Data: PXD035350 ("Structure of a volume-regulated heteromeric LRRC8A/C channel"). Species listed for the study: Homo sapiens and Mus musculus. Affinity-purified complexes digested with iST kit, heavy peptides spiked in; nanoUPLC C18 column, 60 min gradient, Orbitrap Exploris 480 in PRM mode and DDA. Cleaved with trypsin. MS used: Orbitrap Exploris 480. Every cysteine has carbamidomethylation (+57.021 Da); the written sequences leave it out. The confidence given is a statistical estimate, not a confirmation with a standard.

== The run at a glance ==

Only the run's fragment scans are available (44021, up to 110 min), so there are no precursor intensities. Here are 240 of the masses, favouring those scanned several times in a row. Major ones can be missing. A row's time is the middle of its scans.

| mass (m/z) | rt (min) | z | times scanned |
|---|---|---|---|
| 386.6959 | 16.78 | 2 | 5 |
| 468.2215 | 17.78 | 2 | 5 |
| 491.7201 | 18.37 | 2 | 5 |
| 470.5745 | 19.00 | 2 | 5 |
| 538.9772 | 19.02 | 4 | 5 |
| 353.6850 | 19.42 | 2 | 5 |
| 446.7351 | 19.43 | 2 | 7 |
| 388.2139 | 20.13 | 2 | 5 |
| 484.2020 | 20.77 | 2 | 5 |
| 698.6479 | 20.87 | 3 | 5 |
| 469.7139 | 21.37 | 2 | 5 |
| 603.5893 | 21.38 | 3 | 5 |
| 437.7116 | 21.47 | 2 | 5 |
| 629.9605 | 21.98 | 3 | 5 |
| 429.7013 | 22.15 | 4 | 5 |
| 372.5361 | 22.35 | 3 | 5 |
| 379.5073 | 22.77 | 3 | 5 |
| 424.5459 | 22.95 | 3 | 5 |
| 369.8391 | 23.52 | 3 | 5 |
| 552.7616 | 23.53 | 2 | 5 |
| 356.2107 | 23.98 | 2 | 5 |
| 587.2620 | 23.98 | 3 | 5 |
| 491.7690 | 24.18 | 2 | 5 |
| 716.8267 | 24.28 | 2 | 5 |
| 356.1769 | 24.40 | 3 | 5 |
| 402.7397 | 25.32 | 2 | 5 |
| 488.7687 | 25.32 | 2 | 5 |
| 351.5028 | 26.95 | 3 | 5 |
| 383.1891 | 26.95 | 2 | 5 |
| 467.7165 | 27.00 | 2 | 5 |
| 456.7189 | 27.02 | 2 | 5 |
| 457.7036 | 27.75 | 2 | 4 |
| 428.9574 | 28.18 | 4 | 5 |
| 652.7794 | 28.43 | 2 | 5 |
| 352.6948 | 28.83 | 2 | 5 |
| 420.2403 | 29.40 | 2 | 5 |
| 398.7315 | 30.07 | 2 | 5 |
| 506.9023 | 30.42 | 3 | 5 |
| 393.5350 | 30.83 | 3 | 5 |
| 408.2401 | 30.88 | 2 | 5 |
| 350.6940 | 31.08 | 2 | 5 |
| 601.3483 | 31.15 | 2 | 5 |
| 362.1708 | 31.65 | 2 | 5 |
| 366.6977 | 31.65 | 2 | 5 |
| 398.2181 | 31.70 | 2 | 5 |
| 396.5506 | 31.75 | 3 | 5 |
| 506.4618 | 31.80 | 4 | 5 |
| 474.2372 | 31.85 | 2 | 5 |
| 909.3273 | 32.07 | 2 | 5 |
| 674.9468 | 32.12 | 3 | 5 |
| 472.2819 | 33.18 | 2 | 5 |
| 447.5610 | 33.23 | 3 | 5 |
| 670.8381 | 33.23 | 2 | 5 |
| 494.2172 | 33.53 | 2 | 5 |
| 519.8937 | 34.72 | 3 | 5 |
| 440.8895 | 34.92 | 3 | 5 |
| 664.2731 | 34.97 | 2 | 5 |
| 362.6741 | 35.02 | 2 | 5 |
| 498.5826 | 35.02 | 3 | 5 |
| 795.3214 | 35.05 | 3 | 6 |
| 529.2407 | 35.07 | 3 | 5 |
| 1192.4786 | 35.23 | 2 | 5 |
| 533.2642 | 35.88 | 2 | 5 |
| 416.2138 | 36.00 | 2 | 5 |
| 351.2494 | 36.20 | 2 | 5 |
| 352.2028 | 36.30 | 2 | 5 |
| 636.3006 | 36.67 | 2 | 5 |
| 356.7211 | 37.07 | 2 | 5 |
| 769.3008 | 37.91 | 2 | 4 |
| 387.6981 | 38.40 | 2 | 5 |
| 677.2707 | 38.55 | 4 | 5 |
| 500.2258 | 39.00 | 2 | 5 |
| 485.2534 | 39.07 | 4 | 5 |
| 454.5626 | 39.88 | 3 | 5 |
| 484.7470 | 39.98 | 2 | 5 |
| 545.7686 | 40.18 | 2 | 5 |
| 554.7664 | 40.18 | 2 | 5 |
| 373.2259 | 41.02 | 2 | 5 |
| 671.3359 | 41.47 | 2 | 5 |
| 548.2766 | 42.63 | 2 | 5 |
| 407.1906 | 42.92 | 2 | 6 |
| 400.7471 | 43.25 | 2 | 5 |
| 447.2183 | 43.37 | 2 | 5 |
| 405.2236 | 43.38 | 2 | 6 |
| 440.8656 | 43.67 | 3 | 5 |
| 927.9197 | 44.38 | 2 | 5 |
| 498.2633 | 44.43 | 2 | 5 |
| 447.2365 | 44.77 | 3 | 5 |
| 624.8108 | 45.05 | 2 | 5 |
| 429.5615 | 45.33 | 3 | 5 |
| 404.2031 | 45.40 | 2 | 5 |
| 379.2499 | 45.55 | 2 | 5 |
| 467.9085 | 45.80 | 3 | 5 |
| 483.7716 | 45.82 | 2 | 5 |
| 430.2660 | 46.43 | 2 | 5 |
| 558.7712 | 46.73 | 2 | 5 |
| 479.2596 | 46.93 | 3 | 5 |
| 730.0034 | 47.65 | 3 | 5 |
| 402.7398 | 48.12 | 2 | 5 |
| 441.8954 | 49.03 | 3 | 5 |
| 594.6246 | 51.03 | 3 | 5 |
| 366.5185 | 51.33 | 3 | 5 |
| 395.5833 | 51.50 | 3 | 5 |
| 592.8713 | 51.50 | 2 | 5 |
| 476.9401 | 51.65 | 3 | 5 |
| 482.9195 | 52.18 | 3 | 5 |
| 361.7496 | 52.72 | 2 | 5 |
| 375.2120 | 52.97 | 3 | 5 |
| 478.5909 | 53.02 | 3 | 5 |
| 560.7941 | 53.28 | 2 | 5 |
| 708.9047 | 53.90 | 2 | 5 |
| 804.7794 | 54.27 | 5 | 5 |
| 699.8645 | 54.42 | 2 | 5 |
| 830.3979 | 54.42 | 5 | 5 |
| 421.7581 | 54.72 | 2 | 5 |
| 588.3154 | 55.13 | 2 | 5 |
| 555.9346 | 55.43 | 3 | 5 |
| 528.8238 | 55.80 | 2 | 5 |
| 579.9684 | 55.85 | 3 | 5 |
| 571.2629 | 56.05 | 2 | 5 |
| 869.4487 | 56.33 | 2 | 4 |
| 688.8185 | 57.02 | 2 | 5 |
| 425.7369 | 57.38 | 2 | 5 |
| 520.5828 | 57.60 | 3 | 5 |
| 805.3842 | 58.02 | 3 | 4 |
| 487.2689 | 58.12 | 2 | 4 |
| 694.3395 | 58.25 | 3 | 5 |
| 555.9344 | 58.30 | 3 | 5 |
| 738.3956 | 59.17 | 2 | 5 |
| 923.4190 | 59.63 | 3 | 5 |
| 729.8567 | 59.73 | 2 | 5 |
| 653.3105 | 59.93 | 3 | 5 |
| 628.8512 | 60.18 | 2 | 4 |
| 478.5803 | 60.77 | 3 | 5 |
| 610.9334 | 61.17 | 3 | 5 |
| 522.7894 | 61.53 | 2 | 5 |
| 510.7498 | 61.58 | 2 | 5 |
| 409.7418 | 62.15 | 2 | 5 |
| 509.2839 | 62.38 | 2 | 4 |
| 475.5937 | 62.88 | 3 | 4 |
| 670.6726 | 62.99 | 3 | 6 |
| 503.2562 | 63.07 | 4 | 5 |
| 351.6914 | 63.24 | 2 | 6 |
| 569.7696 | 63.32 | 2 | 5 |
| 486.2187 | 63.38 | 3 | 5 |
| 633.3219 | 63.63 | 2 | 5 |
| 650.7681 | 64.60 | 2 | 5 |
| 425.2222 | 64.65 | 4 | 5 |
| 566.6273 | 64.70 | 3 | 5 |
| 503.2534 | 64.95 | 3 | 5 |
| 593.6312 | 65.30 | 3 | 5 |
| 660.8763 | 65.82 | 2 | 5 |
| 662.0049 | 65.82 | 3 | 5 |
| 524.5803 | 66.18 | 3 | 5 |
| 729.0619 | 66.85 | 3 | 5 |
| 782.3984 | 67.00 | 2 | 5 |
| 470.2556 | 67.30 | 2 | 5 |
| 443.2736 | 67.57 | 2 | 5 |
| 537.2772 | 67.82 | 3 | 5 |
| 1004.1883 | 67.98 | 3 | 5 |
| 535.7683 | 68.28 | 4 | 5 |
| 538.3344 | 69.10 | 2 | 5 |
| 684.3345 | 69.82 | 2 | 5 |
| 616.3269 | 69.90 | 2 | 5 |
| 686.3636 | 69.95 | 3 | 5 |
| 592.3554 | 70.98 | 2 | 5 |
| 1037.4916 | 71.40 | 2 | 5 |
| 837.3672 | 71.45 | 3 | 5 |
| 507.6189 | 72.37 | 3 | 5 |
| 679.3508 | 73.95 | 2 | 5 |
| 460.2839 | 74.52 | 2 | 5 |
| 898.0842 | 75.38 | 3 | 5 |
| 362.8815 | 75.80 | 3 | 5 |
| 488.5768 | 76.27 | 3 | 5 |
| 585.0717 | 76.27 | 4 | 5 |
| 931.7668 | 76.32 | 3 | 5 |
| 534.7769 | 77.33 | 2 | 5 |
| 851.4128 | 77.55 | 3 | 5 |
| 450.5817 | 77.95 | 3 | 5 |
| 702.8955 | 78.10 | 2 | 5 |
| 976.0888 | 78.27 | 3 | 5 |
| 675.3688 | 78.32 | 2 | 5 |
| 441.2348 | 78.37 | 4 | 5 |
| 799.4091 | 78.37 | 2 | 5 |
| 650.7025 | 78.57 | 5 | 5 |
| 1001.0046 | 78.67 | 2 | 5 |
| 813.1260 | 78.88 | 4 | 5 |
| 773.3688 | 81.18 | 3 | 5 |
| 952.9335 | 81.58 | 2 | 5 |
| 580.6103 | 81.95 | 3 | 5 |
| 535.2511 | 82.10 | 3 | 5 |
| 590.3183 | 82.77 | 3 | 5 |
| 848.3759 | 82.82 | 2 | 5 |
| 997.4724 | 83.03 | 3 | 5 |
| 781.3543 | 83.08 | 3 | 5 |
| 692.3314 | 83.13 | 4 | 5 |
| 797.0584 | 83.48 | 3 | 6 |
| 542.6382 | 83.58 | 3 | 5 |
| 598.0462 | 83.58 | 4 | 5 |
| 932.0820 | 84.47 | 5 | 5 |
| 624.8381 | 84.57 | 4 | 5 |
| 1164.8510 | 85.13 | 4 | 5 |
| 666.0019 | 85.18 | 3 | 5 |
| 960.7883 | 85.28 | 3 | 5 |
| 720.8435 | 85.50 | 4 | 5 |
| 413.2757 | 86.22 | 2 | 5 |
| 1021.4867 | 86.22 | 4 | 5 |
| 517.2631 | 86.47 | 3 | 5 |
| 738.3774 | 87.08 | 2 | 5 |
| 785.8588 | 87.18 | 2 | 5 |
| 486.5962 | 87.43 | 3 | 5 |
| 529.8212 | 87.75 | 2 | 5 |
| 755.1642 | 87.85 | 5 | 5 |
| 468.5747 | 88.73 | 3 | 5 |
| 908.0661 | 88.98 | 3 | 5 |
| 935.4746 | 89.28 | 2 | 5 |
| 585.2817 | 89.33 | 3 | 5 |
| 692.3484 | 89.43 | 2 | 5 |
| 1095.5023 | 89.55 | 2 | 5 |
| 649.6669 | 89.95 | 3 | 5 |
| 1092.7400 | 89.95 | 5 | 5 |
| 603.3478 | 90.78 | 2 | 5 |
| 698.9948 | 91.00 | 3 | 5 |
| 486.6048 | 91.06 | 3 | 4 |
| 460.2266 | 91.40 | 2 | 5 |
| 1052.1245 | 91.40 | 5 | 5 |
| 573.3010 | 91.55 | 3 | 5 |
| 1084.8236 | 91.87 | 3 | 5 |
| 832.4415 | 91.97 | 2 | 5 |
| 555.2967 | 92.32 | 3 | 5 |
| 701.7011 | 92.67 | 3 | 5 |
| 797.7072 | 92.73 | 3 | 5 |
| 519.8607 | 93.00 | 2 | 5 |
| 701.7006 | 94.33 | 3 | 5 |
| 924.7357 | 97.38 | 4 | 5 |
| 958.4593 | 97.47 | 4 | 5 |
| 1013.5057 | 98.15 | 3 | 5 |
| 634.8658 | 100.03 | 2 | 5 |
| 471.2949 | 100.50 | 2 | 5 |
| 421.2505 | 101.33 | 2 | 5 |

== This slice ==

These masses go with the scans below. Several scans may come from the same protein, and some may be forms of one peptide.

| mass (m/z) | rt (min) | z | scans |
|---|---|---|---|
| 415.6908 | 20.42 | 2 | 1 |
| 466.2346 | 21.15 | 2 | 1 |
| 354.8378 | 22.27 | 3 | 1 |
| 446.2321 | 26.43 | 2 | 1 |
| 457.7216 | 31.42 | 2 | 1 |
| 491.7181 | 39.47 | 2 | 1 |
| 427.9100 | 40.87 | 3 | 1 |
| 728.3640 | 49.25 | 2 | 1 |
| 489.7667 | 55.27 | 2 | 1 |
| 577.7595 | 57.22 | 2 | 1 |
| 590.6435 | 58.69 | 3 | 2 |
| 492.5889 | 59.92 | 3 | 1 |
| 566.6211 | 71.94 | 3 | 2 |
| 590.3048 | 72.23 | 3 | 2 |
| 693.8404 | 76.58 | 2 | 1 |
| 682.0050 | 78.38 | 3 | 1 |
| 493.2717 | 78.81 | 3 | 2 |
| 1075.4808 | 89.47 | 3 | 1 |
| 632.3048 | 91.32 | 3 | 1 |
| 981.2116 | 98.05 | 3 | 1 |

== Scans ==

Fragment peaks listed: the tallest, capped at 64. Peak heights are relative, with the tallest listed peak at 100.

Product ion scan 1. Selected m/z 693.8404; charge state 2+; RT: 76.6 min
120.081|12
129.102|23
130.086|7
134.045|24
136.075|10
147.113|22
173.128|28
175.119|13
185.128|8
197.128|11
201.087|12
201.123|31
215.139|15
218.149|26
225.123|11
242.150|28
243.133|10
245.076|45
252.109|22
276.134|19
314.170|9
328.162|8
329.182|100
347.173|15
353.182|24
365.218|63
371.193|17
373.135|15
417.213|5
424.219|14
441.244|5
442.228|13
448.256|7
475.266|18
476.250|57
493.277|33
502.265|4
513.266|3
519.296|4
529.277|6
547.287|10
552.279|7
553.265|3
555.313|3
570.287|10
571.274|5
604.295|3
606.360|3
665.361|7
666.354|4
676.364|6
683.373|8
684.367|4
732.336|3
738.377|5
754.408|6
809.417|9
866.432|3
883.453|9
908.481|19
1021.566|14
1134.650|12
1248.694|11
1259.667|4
Proposed peptide: ELQAQIAELQED
Confidence: 99%
Close rivals: none
From: Myosin-10 (MYH10, P35580)
Identified fragments: 134.045 (y1), 215.139 (a2), 225.123 (b2-H2O), 243.133 (b2), 245.076 (y2-H2O), 314.170 (int(IAE)), 328.162 (int(QAQ)), 353.182 (b3-H2O), 371.193 (b3), 373.135 (y3-H2O), 424.219 (b4-H2O), 441.244 (int(LQAQ)), 442.228 (b4), 552.279 (b5-H2O), 553.265 (b5-NH3), 570.287 (b5), 665.361 (b6-H2O), 683.373 (b6), 754.408 (b7), 866.432 (b8-NH3), 883.453 (b8)

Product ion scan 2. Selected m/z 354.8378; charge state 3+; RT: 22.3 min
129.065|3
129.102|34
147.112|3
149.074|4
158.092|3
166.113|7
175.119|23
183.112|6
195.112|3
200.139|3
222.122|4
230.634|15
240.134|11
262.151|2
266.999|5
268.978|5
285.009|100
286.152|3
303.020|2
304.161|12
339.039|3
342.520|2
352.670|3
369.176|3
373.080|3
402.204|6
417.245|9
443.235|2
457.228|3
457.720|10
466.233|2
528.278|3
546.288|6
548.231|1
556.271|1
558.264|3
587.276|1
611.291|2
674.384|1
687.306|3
Proposed peptide: MQVEDERR
Confidence: 99%
Close rivals: none
From: Myosin-10 (MYH10, P35580)
Identified fragments: 158.092 (y1-NH3), 166.113 (y2(2+)), 175.119 (y1), 222.122 (y3-NH3(2+)), 230.634 (y3(2+)), 352.670 (y5(2+)), 402.204 (y6(2+)), 443.235 (y3-NH3), 457.228 (y7-H2O(2+)), 457.720 (y7-NH3(2+)), 466.233 (y7(2+)), 558.264 (y4-NH3), 687.306 (y5-NH3)

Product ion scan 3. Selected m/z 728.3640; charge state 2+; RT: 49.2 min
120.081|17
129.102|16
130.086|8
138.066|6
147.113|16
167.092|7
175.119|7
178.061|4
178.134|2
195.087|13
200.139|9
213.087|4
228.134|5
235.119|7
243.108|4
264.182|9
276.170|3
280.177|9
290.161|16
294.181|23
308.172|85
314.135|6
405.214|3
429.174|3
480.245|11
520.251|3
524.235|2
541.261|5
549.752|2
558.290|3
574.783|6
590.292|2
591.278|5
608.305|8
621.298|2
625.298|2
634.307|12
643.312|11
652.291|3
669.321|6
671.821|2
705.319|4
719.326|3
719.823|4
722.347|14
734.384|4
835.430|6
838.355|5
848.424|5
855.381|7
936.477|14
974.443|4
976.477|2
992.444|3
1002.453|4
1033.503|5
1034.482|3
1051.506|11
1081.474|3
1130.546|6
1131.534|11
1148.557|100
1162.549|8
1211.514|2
Proposed peptide: LGHPDTLNQGEFK
Confidence: 99%
Close rivals: none
From: Protein S100-A9 (S100A9, P06702)
Identified fragments: 120.081 (imm. F), 129.102 (y1-H2O), 130.086 (y1-NH3), 147.113 (y1), 167.092 (int(GH-CO)), 195.087 (int(GH)), 200.139 (int(LN-CO)), 213.087 (int(PD)), 228.134 (int(LN)), 235.119 (int(HP)), 243.108 (int(NQ)), 276.170 (y2-H2O), 280.177 (a3), 290.161 (b3-H2O), 294.181 (y2), 308.172 (b3), 314.135 (int(PDT)), 405.214 (y3-H2O), 429.174 (int(NQGE)), 480.245 (y4), 520.251 (b5), 541.261 (int(PDTLN)), 574.783 (y10(2+)), 590.292 (y5-H2O), 591.278 (y5-NH3), 608.305 (y5), 621.298 (b6), 634.307 (y11-H2O(2+)), 643.312 (y11(2+)), 669.321 (int(PDTLNQ)), 671.821 (y12(2+)), 705.319 (y6-NH3), 722.347 (y6), 734.384 (b7), 835.430 (y7), 848.424 (b8), 936.477 (y8), 976.477 (b9), 1033.503 (b10), 1034.482 (y9-NH3), 1051.506 (y9), 1130.546 (y10-H2O), 1131.534 (y10-NH3), 1148.557 (y10), 1162.549 (b11)

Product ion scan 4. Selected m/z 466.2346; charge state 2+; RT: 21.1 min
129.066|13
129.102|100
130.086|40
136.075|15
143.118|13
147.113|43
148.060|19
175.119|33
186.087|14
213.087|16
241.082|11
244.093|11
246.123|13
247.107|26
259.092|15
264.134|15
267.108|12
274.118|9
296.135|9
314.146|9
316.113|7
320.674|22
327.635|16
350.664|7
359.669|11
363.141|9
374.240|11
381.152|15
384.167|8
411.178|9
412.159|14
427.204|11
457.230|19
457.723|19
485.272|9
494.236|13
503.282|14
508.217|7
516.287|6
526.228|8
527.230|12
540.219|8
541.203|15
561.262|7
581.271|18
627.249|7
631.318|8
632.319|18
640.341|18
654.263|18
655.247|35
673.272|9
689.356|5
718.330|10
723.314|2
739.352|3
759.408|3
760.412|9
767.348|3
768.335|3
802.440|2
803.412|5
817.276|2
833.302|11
Proposed peptide: QYHENIK
Confidence: 99%
Close rivals: none
From: Nuclear receptor corepressor 2 (NCOR2, Q9Y618)
Identified fragments: 129.102 (y1-H2O), 130.086 (y1-NH3), 136.075 (imm. Y), 147.113 (y1), 264.134 (a2), 274.118 (b2-H2O), 320.674 (y5(2+)), 327.635 (b5-H2O(2+)), 363.141 (int(HEN-H2O)), 374.240 (y3), 381.152 (int(HEN)), 411.178 (b3-H2O), 412.159 (b3-NH3), 457.230 (p-H2O(2+)), 457.723 (p-NH3(2+)), 485.272 (y4-H2O), 494.236 (int(HENI)), 503.282 (y4), 540.219 (b4-H2O), 541.203 (b4-NH3), 640.341 (y5), 654.263 (b5-H2O), 655.247 (b5-NH3), 767.348 (b6-H2O), 768.335 (b6-NH3), 803.412 (y6)

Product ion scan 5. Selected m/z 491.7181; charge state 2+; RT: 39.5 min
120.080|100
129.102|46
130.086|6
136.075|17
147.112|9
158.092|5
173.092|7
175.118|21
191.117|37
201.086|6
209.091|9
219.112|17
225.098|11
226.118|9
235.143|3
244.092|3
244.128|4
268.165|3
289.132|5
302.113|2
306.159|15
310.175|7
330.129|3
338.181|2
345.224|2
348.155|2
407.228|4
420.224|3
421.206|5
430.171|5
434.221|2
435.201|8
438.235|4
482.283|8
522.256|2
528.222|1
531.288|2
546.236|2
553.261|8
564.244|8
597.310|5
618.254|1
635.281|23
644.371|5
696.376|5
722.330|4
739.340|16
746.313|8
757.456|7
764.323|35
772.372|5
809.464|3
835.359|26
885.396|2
Proposed peptide: FAEAEEMR
Confidence: 99%
Close rivals: none
From: Myosin-10 (MYH10, P35580)
Identified fragments: 120.080 (imm. F), 158.092 (y1-NH3), 173.092 (int(AE-CO)), 175.118 (y1), 191.117 (a2), 201.086 (int(AE)), 219.112 (b2), 289.132 (y2-NH3), 306.159 (y2), 330.129 (int(EAE)), 348.155 (b3), 435.201 (y3), 546.236 (y4-H2O), 564.244 (y4), 618.254 (y5-NH3), 635.281 (y5), 746.313 (y6-H2O), 764.323 (y6), 835.359 (y7)

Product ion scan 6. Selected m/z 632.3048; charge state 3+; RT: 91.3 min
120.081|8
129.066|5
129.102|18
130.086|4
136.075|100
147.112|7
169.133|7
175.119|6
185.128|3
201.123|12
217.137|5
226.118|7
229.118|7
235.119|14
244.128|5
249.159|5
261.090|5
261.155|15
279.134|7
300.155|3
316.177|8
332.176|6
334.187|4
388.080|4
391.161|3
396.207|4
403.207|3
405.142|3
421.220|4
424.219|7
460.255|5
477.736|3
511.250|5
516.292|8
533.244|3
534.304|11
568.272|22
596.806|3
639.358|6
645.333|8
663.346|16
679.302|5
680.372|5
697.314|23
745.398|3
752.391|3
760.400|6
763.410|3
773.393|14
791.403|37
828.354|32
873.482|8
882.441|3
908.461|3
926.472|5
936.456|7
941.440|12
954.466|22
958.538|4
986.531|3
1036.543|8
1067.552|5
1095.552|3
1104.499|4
Proposed peptide: HPVSLEQYLMEGSYNK
Confidence: 99%
Close rivals: none
From: 26S proteasome non-ATPase regulatory subunit 8 (PSMD8, P48556)
Identified fragments: 129.102 (y1-H2O), 130.086 (y1-NH3), 136.075 (imm. Y), 147.112 (y1), 201.123 (int(SL)), 235.119 (b2), 244.128 (y2-NH3), 261.090 (int(ME)), 261.155 (y2), 316.177 (b3-H2O), 332.176 (b6(2+)), 334.187 (b3), 396.207 (b7(2+)), 403.207 (b4-H2O), 405.142 (int(MEGS)), 421.220 (b4), 424.219 (y3), 477.736 (b8(2+)), 511.250 (y4), 516.292 (b5-H2O), 534.304 (b5), 568.272 (y5), 645.333 (b6-H2O), 663.346 (b6), 679.302 (y6-H2O), 697.314 (y6), 763.410 (a7), 773.393 (b7-H2O), 791.403 (b7), 828.354 (y7), 926.472 (a8), 936.456 (b8-H2O), 941.440 (y8), 954.466 (b8), 1067.552 (b9), 1104.499 (y9)

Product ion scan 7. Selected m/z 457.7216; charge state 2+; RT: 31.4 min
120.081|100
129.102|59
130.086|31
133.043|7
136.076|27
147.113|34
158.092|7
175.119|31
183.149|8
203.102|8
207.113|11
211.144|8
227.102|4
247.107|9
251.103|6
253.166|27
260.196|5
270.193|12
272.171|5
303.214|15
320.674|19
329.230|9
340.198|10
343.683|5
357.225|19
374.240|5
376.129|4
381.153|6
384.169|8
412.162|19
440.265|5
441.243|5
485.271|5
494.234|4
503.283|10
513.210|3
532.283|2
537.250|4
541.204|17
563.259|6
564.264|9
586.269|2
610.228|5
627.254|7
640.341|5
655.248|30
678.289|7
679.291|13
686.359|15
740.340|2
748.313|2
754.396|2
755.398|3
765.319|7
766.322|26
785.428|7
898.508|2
Relative to scan 4, this peptide measures about 17.03 Da lighter. The peaks in common include that scan's y1, y3, y4, y5 and y5(2+).
Proposed peptide: (-17.03)-QYHENIK
Confidence: 99%
Close rivals: none
From: Nuclear receptor corepressor 2 (NCOR2, Q9Y618)
Identified fragments: 129.102 (y1-H2O), 130.086 (y1-NH3), 136.076 (imm. Y), 147.113 (y1), 247.107 (a2), 260.196 (y2), 320.674 (y5(2+)), 374.240 (y3), 381.153 (int(HEN)), 384.169 (a3), 412.162 (b3), 485.271 (y4-H2O), 494.234 (int(HENI)), 503.283 (y4), 513.210 (a4), 541.204 (b4), 627.254 (a5), 640.341 (y5), 655.248 (b5)

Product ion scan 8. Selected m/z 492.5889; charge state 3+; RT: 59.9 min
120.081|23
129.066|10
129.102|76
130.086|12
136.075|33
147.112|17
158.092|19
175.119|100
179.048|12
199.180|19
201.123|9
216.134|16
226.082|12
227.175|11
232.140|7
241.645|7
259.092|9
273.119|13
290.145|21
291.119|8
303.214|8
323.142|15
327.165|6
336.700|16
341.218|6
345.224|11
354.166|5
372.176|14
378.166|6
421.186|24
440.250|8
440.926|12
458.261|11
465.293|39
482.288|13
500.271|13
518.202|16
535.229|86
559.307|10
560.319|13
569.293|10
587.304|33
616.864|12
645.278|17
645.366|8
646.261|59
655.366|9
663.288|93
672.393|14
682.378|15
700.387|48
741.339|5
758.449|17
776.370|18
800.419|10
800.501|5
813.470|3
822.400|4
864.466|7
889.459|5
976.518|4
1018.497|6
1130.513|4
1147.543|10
Proposed peptide: LSKEELIQNMDR
Confidence: 99%
Close rivals: none
From: Nuclear receptor corepressor 2 (NCOR2, Q9Y618)
Identified fragments: 158.092 (y1-NH3), 175.119 (y1), 199.180 (int(LI-CO)), 201.123 (b2), 216.134 (int(SK)), 227.175 (int(LI)), 259.092 (int(EE)), 273.119 (y2-NH3), 290.145 (y2), 323.142 (y5-H2O(2+)), 354.166 (int(EEL-H2O)), 372.176 (int(EEL)), 421.186 (y3), 440.250 (b4-H2O), 458.261 (b4), 500.271 (int(KEEL)), 518.202 (y4-NH3), 535.229 (y4), 559.307 (a5), 569.293 (b5-H2O), 587.304 (b5), 645.278 (y5-H2O), 646.261 (y5-NH3), 663.288 (y5), 672.393 (a6), 682.378 (b6-H2O), 700.387 (b6), 776.370 (y6), 813.470 (b7), 889.459 (y7), 1018.497 (y8), 1130.513 (y9-NH3), 1147.543 (y9)

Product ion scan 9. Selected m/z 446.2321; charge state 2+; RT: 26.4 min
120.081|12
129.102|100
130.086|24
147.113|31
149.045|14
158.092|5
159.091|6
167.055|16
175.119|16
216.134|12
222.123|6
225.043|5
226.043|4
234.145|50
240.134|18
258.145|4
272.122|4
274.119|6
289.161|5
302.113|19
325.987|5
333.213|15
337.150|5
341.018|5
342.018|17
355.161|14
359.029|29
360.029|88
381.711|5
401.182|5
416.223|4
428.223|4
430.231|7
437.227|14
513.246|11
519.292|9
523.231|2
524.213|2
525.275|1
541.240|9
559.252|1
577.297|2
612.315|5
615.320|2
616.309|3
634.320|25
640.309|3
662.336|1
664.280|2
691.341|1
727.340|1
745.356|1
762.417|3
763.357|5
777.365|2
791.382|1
Proposed peptide: EKDWVSK
Confidence: 99%
Close rivals: none
From: Protein PAT1 homolog 1 (PATL1, Q86TB9)
Identified fragments: 129.102 (y1-H2O), 130.086 (y1-NH3), 147.113 (y1), 159.091 (imm. W), 216.134 (y2-H2O), 234.145 (y2), 240.134 (b2-H2O), 258.145 (b2), 333.213 (y3), 355.161 (b3-H2O), 381.711 (y6(2+)), 401.182 (int(DWV)), 437.227 (p-H2O(2+)), 519.292 (y4), 541.240 (b4-H2O), 559.252 (b4), 616.309 (y5-H2O), 634.320 (y5), 640.309 (b5-H2O), 727.340 (b6-H2O), 745.356 (b6), 762.417 (y6)

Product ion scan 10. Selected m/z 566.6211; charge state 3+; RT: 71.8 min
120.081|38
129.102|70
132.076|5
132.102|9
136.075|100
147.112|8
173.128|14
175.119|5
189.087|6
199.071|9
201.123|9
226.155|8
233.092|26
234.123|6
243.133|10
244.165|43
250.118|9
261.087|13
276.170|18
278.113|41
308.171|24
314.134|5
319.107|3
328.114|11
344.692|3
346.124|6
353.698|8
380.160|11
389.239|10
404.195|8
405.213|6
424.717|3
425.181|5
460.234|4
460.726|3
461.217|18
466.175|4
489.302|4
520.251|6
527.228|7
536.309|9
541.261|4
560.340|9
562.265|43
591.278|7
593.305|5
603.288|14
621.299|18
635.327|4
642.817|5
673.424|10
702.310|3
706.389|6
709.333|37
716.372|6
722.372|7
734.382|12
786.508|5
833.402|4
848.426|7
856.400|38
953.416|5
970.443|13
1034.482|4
Against scan 3, the neutral mass is about 242.13 Da heavier. Shared peaks include that scan's b3, b5, b6, b7 and b8. Shifted by that mass: that scan's y1 to 389.239 (y3 here), y2 to 536.309 (y4 here), y4 to 722.372 (y6 here).
Proposed peptide: LGHPDTLNQGEFKEL
Confidence: 99%
Close rivals: none
From: Protein S100-A9 (S100A9, P06702)
Identified fragments: 120.081 (imm. F), 132.102 (y1), 243.133 (y2-H2O), 308.171 (b3), 314.134 (int(PDT)), 389.239 (y3), 405.213 (int(EFK)), 424.717 (b8(2+)), 520.251 (b5), 536.309 (y4), 541.261 (int(PDTLN)), 593.305 (a6), 603.288 (b6-H2O), 621.299 (b6), 706.389 (a7), 716.372 (b7-H2O), 722.372 (y6), 734.382 (b7), 833.402 (y7-NH3), 848.426 (b8)

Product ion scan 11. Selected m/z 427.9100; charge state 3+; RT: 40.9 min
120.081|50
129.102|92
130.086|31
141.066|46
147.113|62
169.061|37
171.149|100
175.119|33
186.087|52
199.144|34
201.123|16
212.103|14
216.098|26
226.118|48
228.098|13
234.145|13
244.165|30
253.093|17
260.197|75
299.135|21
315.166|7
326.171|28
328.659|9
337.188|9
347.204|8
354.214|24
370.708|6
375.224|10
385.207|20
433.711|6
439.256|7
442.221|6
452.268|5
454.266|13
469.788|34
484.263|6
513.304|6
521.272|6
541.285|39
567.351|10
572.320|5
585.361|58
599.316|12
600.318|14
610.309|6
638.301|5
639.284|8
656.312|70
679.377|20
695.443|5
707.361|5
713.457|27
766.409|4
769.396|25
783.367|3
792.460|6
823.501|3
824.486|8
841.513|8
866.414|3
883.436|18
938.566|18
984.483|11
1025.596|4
Proposed peptide: ANASPQKPLDLK
Confidence: 99%
Close rivals: none
From: Nuclear receptor corepressor 2 (NCOR2, Q9Y618)
Identified fragments: 129.102 (y1-H2O), 130.086 (y1-NH3), 147.113 (y1), 169.061 (b2-NH3), 186.087 (b2), 260.197 (y2), 326.171 (int(PLD)), 354.214 (int(PQK)), 375.224 (y3), 439.256 (int(PLDL)), 454.266 (int(KPLD)), 469.788 (y8(2+)), 513.304 (y9(2+)), 567.351 (y5-H2O), 585.361 (y5), 679.377 (int(PQKPLD)), 695.443 (y6-H2O), 713.457 (y6), 823.501 (y7-H2O), 824.486 (y7-NH3), 841.513 (y7), 938.566 (y8), 1025.596 (y9)

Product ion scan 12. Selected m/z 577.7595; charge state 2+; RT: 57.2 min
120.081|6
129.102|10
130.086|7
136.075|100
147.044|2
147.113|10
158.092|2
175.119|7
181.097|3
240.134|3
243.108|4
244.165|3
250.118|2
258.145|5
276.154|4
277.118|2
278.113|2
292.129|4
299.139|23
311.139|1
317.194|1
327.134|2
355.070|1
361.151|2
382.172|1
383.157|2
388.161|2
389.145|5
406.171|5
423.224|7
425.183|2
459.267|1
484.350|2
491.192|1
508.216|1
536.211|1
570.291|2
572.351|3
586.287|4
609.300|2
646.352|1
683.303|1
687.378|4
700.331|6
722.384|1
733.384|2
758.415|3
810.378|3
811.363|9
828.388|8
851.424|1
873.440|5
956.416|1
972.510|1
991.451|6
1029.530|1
Proposed peptide: YYQNYFEK
Confidence: 99%
Close rivals: none
From: Protein PAT1 homolog 1 (PATL1, Q86TB9)
Identified fragments: 120.081 (imm. F), 129.102 (y1-H2O), 130.086 (y1-NH3), 136.075 (imm. Y), 147.113 (y1), 243.108 (int(QN)), 250.118 (int(NY-CO)), 258.145 (y2-H2O), 276.154 (y2), 277.118 (int(FE)), 278.113 (int(NY)), 292.129 (int(YQ)), 299.139 (a2), 311.139 (int(YF)), 327.134 (b2), 406.171 (int(YQN)), 423.224 (y3), 425.183 (int(NYF)), 586.287 (y4), 683.303 (y5-NH3), 700.331 (y5), 810.378 (y6-H2O), 811.363 (y6-NH3), 828.388 (y6), 991.451 (y7)

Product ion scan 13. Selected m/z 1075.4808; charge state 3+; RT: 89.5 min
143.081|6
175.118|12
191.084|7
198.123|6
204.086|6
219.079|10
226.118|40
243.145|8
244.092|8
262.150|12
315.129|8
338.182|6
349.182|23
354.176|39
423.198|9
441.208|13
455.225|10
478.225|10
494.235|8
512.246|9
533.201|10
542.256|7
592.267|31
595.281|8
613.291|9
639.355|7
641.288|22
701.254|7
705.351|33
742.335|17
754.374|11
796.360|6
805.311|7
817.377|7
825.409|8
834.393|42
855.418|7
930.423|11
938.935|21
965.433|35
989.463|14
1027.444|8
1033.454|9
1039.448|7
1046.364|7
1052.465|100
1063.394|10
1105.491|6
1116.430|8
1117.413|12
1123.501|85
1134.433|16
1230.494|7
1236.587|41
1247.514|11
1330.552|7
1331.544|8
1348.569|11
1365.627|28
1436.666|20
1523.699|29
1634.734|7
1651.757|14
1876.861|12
Proposed peptide: SMANEANSEEAITPQQSAELASMELNESSR
Confidence: 99%
Close rivals: none
From: Nuclear receptor corepressor 2 (NCOR2, Q9Y618)
Identified fragments: 175.118 (y1), 191.084 (a2), 198.123 (int(PQ-CO)), 219.079 (b2), 226.118 (int(PQ)), 244.092 (int(NE)), 262.150 (y2), 315.129 (int(ANE)), 349.182 (y3), 354.176 (int(PQQ)), 441.208 (int(PQQS)), 455.225 (int(TPQQ)), 478.225 (y4), 512.246 (int(PQQSA)), 533.201 (b5), 592.267 (y5), 641.288 (int(PQQSAE)), 701.254 (b7-NH3), 705.351 (y6), 805.311 (b8), 834.393 (y7), 930.423 (y17-NH3(2+)), 938.935 (y17(2+)), 965.433 (y8), 989.463 (y18(2+)), 1046.364 (b10-NH3), 1052.465 (y9), 1063.394 (b10), 1105.491 (y10-H2O), 1116.430 (b11-H2O), 1117.413 (b11-NH3), 1123.501 (y10), 1134.433 (b11), 1230.494 (b12-NH3), 1236.587 (y11), 1247.514 (b12), 1330.552 (b13-H2O), 1331.544 (b13-NH3), 1348.569 (b13), 1365.627 (y12), 1436.666 (y13), 1523.699 (y14), 1634.734 (y15-NH3), 1651.757 (y15), 1876.861 (y17)

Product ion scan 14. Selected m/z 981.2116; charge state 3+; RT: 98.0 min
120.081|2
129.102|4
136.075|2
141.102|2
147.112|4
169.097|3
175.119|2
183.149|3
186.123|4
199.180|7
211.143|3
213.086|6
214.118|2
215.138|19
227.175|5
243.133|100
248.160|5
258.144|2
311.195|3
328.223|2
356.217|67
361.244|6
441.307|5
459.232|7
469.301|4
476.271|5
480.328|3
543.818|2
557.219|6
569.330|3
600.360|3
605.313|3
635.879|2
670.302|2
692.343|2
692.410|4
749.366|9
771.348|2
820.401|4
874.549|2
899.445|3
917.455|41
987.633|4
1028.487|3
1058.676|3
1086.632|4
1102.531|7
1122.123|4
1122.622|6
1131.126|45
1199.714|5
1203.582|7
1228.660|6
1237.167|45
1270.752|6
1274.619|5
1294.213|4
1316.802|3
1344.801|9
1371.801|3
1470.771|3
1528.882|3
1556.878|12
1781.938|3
Proposed peptide: LELLPDPLLRPSPLLATGQPAGSEDLTK
Confidence: 99%
Close rivals: none
From: Nuclear receptor corepressor 2 (NCOR2, Q9Y618)
Identified fragments: 129.102 (y1-H2O), 141.102 (int(PA-CO)), 147.112 (y1), 169.097 (int(PA)), 183.149 (int(LP-CO)), 199.180 (int(LL-CO)), 211.143 (int(LP)), 213.086 (int(PD)), 215.138 (a2), 227.175 (int(LL)), 243.133 (b2), 248.160 (y2), 328.223 (a3), 356.217 (b3), 361.244 (y3), 441.307 (a4), 459.232 (y9(2+)), 469.301 (b4), 476.271 (y4), 480.328 (int(PLLR)), 557.219 (int(PAGSED)), 605.313 (y5), 692.343 (y6), 692.410 (int(PDPLLR)), 749.366 (y7), 820.401 (y8), 899.445 (y9-H2O), 917.455 (y9), 1028.487 (y10-NH3), 1102.531 (y11), 1122.123 (y22-H2O(2+)), 1122.622 (y22-NH3(2+)), 1131.126 (y22(2+)), 1203.582 (y12), 1228.660 (y24-NH3(2+)), 1237.167 (y24(2+)), 1274.619 (y13), 1781.938 (y18)

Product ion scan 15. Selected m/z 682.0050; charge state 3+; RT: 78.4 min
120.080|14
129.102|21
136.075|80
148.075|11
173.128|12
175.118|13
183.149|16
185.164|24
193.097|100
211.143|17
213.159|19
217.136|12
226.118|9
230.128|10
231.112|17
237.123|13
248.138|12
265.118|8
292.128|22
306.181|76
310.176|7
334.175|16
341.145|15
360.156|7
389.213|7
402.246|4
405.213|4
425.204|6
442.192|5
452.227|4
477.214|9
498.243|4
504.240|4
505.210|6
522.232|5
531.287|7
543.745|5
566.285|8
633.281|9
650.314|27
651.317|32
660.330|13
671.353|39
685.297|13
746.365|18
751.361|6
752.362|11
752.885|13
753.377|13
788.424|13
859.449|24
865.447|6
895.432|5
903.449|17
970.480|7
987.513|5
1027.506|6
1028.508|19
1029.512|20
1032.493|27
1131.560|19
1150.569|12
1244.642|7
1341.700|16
Proposed peptide: QFTYYPLVEDKEEVQR
Confidence: 99%
Close rivals: none
From: Nuclear factor NF-kappa-B p100 subunit (NFKB2, Q00653)
Identified fragments: 120.080 (imm. F), 136.075 (imm. Y), 175.118 (y1), 248.138 (a2), 360.156 (b3-NH3), 402.246 (y3), 452.227 (y7(2+)), 522.232 (b4-H2O), 531.287 (y4), 566.285 (y9(2+)), 660.330 (y5), 671.353 (y11(2+)), 685.297 (b5-H2O), 752.885 (y12(2+)), 788.424 (y6), 895.432 (b7-H2O), 903.449 (y7), 1032.493 (y8), 1131.560 (y9), 1244.642 (y10), 1341.700 (y11)

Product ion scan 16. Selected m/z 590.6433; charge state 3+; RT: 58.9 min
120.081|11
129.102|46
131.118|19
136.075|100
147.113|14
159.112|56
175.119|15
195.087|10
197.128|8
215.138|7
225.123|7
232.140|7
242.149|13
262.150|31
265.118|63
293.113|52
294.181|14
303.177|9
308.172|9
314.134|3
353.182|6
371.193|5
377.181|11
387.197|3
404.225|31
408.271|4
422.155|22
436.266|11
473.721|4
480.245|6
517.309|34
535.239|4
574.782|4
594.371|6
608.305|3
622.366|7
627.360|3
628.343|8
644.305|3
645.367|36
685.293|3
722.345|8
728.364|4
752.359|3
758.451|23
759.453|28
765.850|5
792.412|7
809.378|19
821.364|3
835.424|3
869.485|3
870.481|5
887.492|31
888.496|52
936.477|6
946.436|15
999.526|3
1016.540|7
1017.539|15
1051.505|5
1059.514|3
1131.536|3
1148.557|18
Against scan 3, the neutral mass is about 314.19 Da heavier. Recurring here: that scan's y4, y5, y6, y7, y8, y9, y10 and y10(2+). Shifted by that mass: that scan's b3 to 622.366 (b6 here).
Proposed peptide: SVKLGHPDTLNQGEFK
Confidence: 99%
Close rivals: none
From: Protein S100-A9 (S100A9, P06702)
Identified fragments: 120.081 (imm. F), 129.102 (y1-H2O), 147.113 (y1), 159.112 (a2), 294.181 (y2), 303.177 (b6-NH3(2+)), 480.245 (y4), 574.782 (y10(2+)), 594.371 (a6), 608.305 (y5), 622.366 (b6), 722.345 (y6), 728.364 (y13(2+)), 792.412 (y14(2+)), 835.424 (y7), 936.477 (y8), 1051.505 (y9), 1131.536 (y10-NH3), 1148.557 (y10)

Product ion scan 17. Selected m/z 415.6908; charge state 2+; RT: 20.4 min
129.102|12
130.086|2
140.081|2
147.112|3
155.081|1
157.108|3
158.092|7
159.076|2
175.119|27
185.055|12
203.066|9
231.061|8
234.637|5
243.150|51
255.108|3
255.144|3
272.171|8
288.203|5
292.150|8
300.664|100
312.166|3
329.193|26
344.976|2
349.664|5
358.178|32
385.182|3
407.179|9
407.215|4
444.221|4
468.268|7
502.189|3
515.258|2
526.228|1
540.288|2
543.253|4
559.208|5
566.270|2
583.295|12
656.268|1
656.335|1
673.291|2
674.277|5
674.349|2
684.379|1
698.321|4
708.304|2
Proposed peptide: SNGENGPR
Confidence: 80%
Close rivals: none
From: TBC1 domain family member 10A (TBC1D10A, Q9BXI6), if the peptide is right
Identified fragments: 157.108 (y1-H2O), 158.092 (y1-NH3), 175.119 (y1), 185.055 (b2-NH3), 255.144 (y2-NH3), 272.171 (y2), 312.166 (y3-NH3), 329.193 (y3), 407.179 (p-NH3(2+)), 502.189 (b5), 559.208 (b6), 656.268 (b7)

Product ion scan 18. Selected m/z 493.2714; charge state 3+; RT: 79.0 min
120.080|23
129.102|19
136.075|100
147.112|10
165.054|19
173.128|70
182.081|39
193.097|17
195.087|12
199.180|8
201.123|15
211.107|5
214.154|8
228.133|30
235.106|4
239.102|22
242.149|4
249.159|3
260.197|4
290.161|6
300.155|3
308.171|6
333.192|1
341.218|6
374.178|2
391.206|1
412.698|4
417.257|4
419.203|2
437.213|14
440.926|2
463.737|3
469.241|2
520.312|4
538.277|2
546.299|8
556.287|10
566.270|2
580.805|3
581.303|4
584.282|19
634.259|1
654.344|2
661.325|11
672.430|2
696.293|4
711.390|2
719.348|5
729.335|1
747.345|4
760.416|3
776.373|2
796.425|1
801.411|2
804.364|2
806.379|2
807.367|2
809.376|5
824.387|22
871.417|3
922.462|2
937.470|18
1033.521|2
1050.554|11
Proposed peptide: SIVQIIYDENRK
Confidence: 50%
Close rivals: SLVQIIYDENRK - 50%
From: Nuclear receptor corepressor 2 (NCOR2, Q9Y618) (or a close relative)
Identified fragments (first sequence): 129.102 (y1-H2O), 136.075 (imm. Y), 147.112 (y1), 173.128 (a2), 201.123 (b2), 214.154 (int(QI-CO)), 228.133 (int(VQ)), 242.149 (int(QI)), 341.218 (int(IVQ)), 412.698 (y6(2+)), 417.257 (y3), 469.241 (y7(2+)), 546.299 (y4), 580.805 (y9-H2O(2+)), 581.303 (y9-H2O(2+) isotope), 661.325 (y5), 806.379 (y6-H2O), 807.367 (y6-NH3), 824.387 (y6), 937.470 (y7), 1033.521 (y8-NH3), 1050.554 (y8)

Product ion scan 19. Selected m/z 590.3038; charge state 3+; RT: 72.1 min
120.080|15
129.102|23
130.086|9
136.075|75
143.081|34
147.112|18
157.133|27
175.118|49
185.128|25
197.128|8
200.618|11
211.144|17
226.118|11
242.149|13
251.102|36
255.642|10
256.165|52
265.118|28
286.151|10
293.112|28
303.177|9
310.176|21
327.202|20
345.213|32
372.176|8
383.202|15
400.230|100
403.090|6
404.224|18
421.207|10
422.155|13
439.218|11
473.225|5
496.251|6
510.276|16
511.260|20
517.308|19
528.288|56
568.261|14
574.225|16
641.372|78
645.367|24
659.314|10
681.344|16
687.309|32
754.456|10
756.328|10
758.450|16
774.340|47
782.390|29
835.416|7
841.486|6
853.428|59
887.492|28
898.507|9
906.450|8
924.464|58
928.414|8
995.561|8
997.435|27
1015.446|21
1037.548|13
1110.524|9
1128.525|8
Proposed peptide: DYASHLSPGSIIQPQR
Confidence: 99%
Close rivals: none
From: Nuclear receptor corepressor 2 (NCOR2, Q9Y618)
Identified fragments: 136.075 (imm. Y), 175.118 (y1), 200.618 (y3(2+)), 226.118 (int(QP)), 242.149 (int(IQ)), 251.102 (a2), 286.151 (y2-NH3), 303.177 (y2), 383.202 (y3-NH3), 400.230 (y3), 510.276 (y4-H2O), 511.260 (y4-NH3), 528.288 (y4), 574.225 (b5), 641.372 (y5), 659.314 (a6), 687.309 (b6), 754.456 (y6), 756.328 (b7-H2O), 774.340 (b7), 841.486 (y7), 898.507 (y8), 928.414 (b9), 995.561 (y9), 997.435 (b10-H2O), 1015.446 (b10), 1110.524 (b11-H2O), 1128.525 (b11)

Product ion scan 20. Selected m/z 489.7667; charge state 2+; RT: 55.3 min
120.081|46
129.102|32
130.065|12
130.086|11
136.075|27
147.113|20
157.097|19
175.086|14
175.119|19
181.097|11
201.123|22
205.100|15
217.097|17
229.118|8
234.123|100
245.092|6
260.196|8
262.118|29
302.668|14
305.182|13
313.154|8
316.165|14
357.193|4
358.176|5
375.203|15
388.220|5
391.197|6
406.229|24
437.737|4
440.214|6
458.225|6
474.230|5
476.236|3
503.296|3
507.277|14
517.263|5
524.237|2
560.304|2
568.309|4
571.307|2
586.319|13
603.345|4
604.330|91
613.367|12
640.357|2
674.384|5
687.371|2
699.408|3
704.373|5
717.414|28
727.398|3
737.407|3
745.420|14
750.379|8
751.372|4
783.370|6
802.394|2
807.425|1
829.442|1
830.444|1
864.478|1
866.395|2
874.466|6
Proposed peptide: NFLPTTGTK
Confidence: 99%
Close rivals: none
From: 26S proteasome non-ATPase regulatory subunit 8 (PSMD8, P48556)
Identified fragments: 120.081 (imm. F), 129.102 (y1-H2O), 130.086 (y1-NH3), 147.113 (y1), 234.123 (a2), 245.092 (b2-NH3), 262.118 (b2), 302.668 (y6(2+)), 305.182 (y3), 357.193 (b3-H2O), 358.176 (b3-NH3), 375.203 (b3), 388.220 (y4-H2O), 406.229 (y4), 458.225 (int(PTTGT)), 507.277 (y5), 586.319 (y6-H2O), 604.330 (y6), 699.408 (y7-H2O), 717.414 (y7), 864.478 (y8)

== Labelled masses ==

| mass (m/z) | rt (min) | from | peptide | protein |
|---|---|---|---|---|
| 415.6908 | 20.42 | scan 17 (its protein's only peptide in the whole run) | SNGENGPR (uncertain) | TBC1D10A, if the peptide is right (rests on one peptide) |
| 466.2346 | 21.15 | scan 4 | QYHENIK | NCOR2 |
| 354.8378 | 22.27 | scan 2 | MQVEDERR | MYH10 |
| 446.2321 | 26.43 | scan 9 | EKDWVSK | PATL1 |
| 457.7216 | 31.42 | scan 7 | (-17.03)-QYHENIK | NCOR2 |
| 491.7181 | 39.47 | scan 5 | FAEAEEMR | MYH10 |
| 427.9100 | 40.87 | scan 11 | ANASPQKPLDLK | NCOR2 |
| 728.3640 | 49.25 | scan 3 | LGHPDTLNQGEFK | S100A9 |
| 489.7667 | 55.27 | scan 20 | NFLPTTGTK | PSMD8 |
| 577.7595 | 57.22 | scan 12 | YYQNYFEK | PATL1 |
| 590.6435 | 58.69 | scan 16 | SVKLGHPDTLNQGEFK | S100A9 |
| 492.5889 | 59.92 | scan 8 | LSKEELIQNMDR | NCOR2 |
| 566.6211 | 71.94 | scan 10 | LGHPDTLNQGEFKEL | S100A9 |
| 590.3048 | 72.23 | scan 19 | DYASHLSPGSIIQPQR | NCOR2 |
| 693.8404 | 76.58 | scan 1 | ELQAQIAELQED | MYH10 |
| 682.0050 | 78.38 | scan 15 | QFTYYPLVEDKEEVQR | NFKB2 |
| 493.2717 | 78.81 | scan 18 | SIVQIIYDENRK (I or L uncertain) | NCOR2 (or a close relative) |
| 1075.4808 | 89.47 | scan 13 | SMANEANSEEAITPQQSAELASMELNESSR | NCOR2 |
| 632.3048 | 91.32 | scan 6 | HPVSLEQYLMEGSYNK | PSMD8 |
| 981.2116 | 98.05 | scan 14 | LELLPDPLLRPSPLLATGQPAGSEDLTK | NCOR2 |

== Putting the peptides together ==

- Scans 1, 2 and 5: 3 peptides of Myosin-10 (MYH10, P35580). These scans cover residues 903-910, 1115-1126 and 1856-1863 of its 1976 residues.
- Scans 3, 10 and 16: 3 peptides of Protein S100-A9 (S100A9, P06702). These scans cover residues 23-40 of its 114 residues.
- Scans 4, 7, 8, 11, 13, 14, 18 and 19: 7 peptides of Nuclear receptor corepressor 2 (NCOR2, Q9Y618). These scans cover residues 48-63, 110-137, 167-178, 225-236, 265-271, 585-614 and 953-964 of its 2514 residues. 1 of the peptides could also come from a close relative.
- Scans 6 and 20: 2 peptides of 26S proteasome non-ATPase regulatory subunit 8 (PSMD8, P48556). These scans cover residues 127-135 and 228-243 of its 350 residues.
- Scans 9 and 12: 2 peptides of Protein PAT1 homolog 1 (PATL1, Q86TB9). These scans cover residues 409-415 and 432-439 of its 770 residues.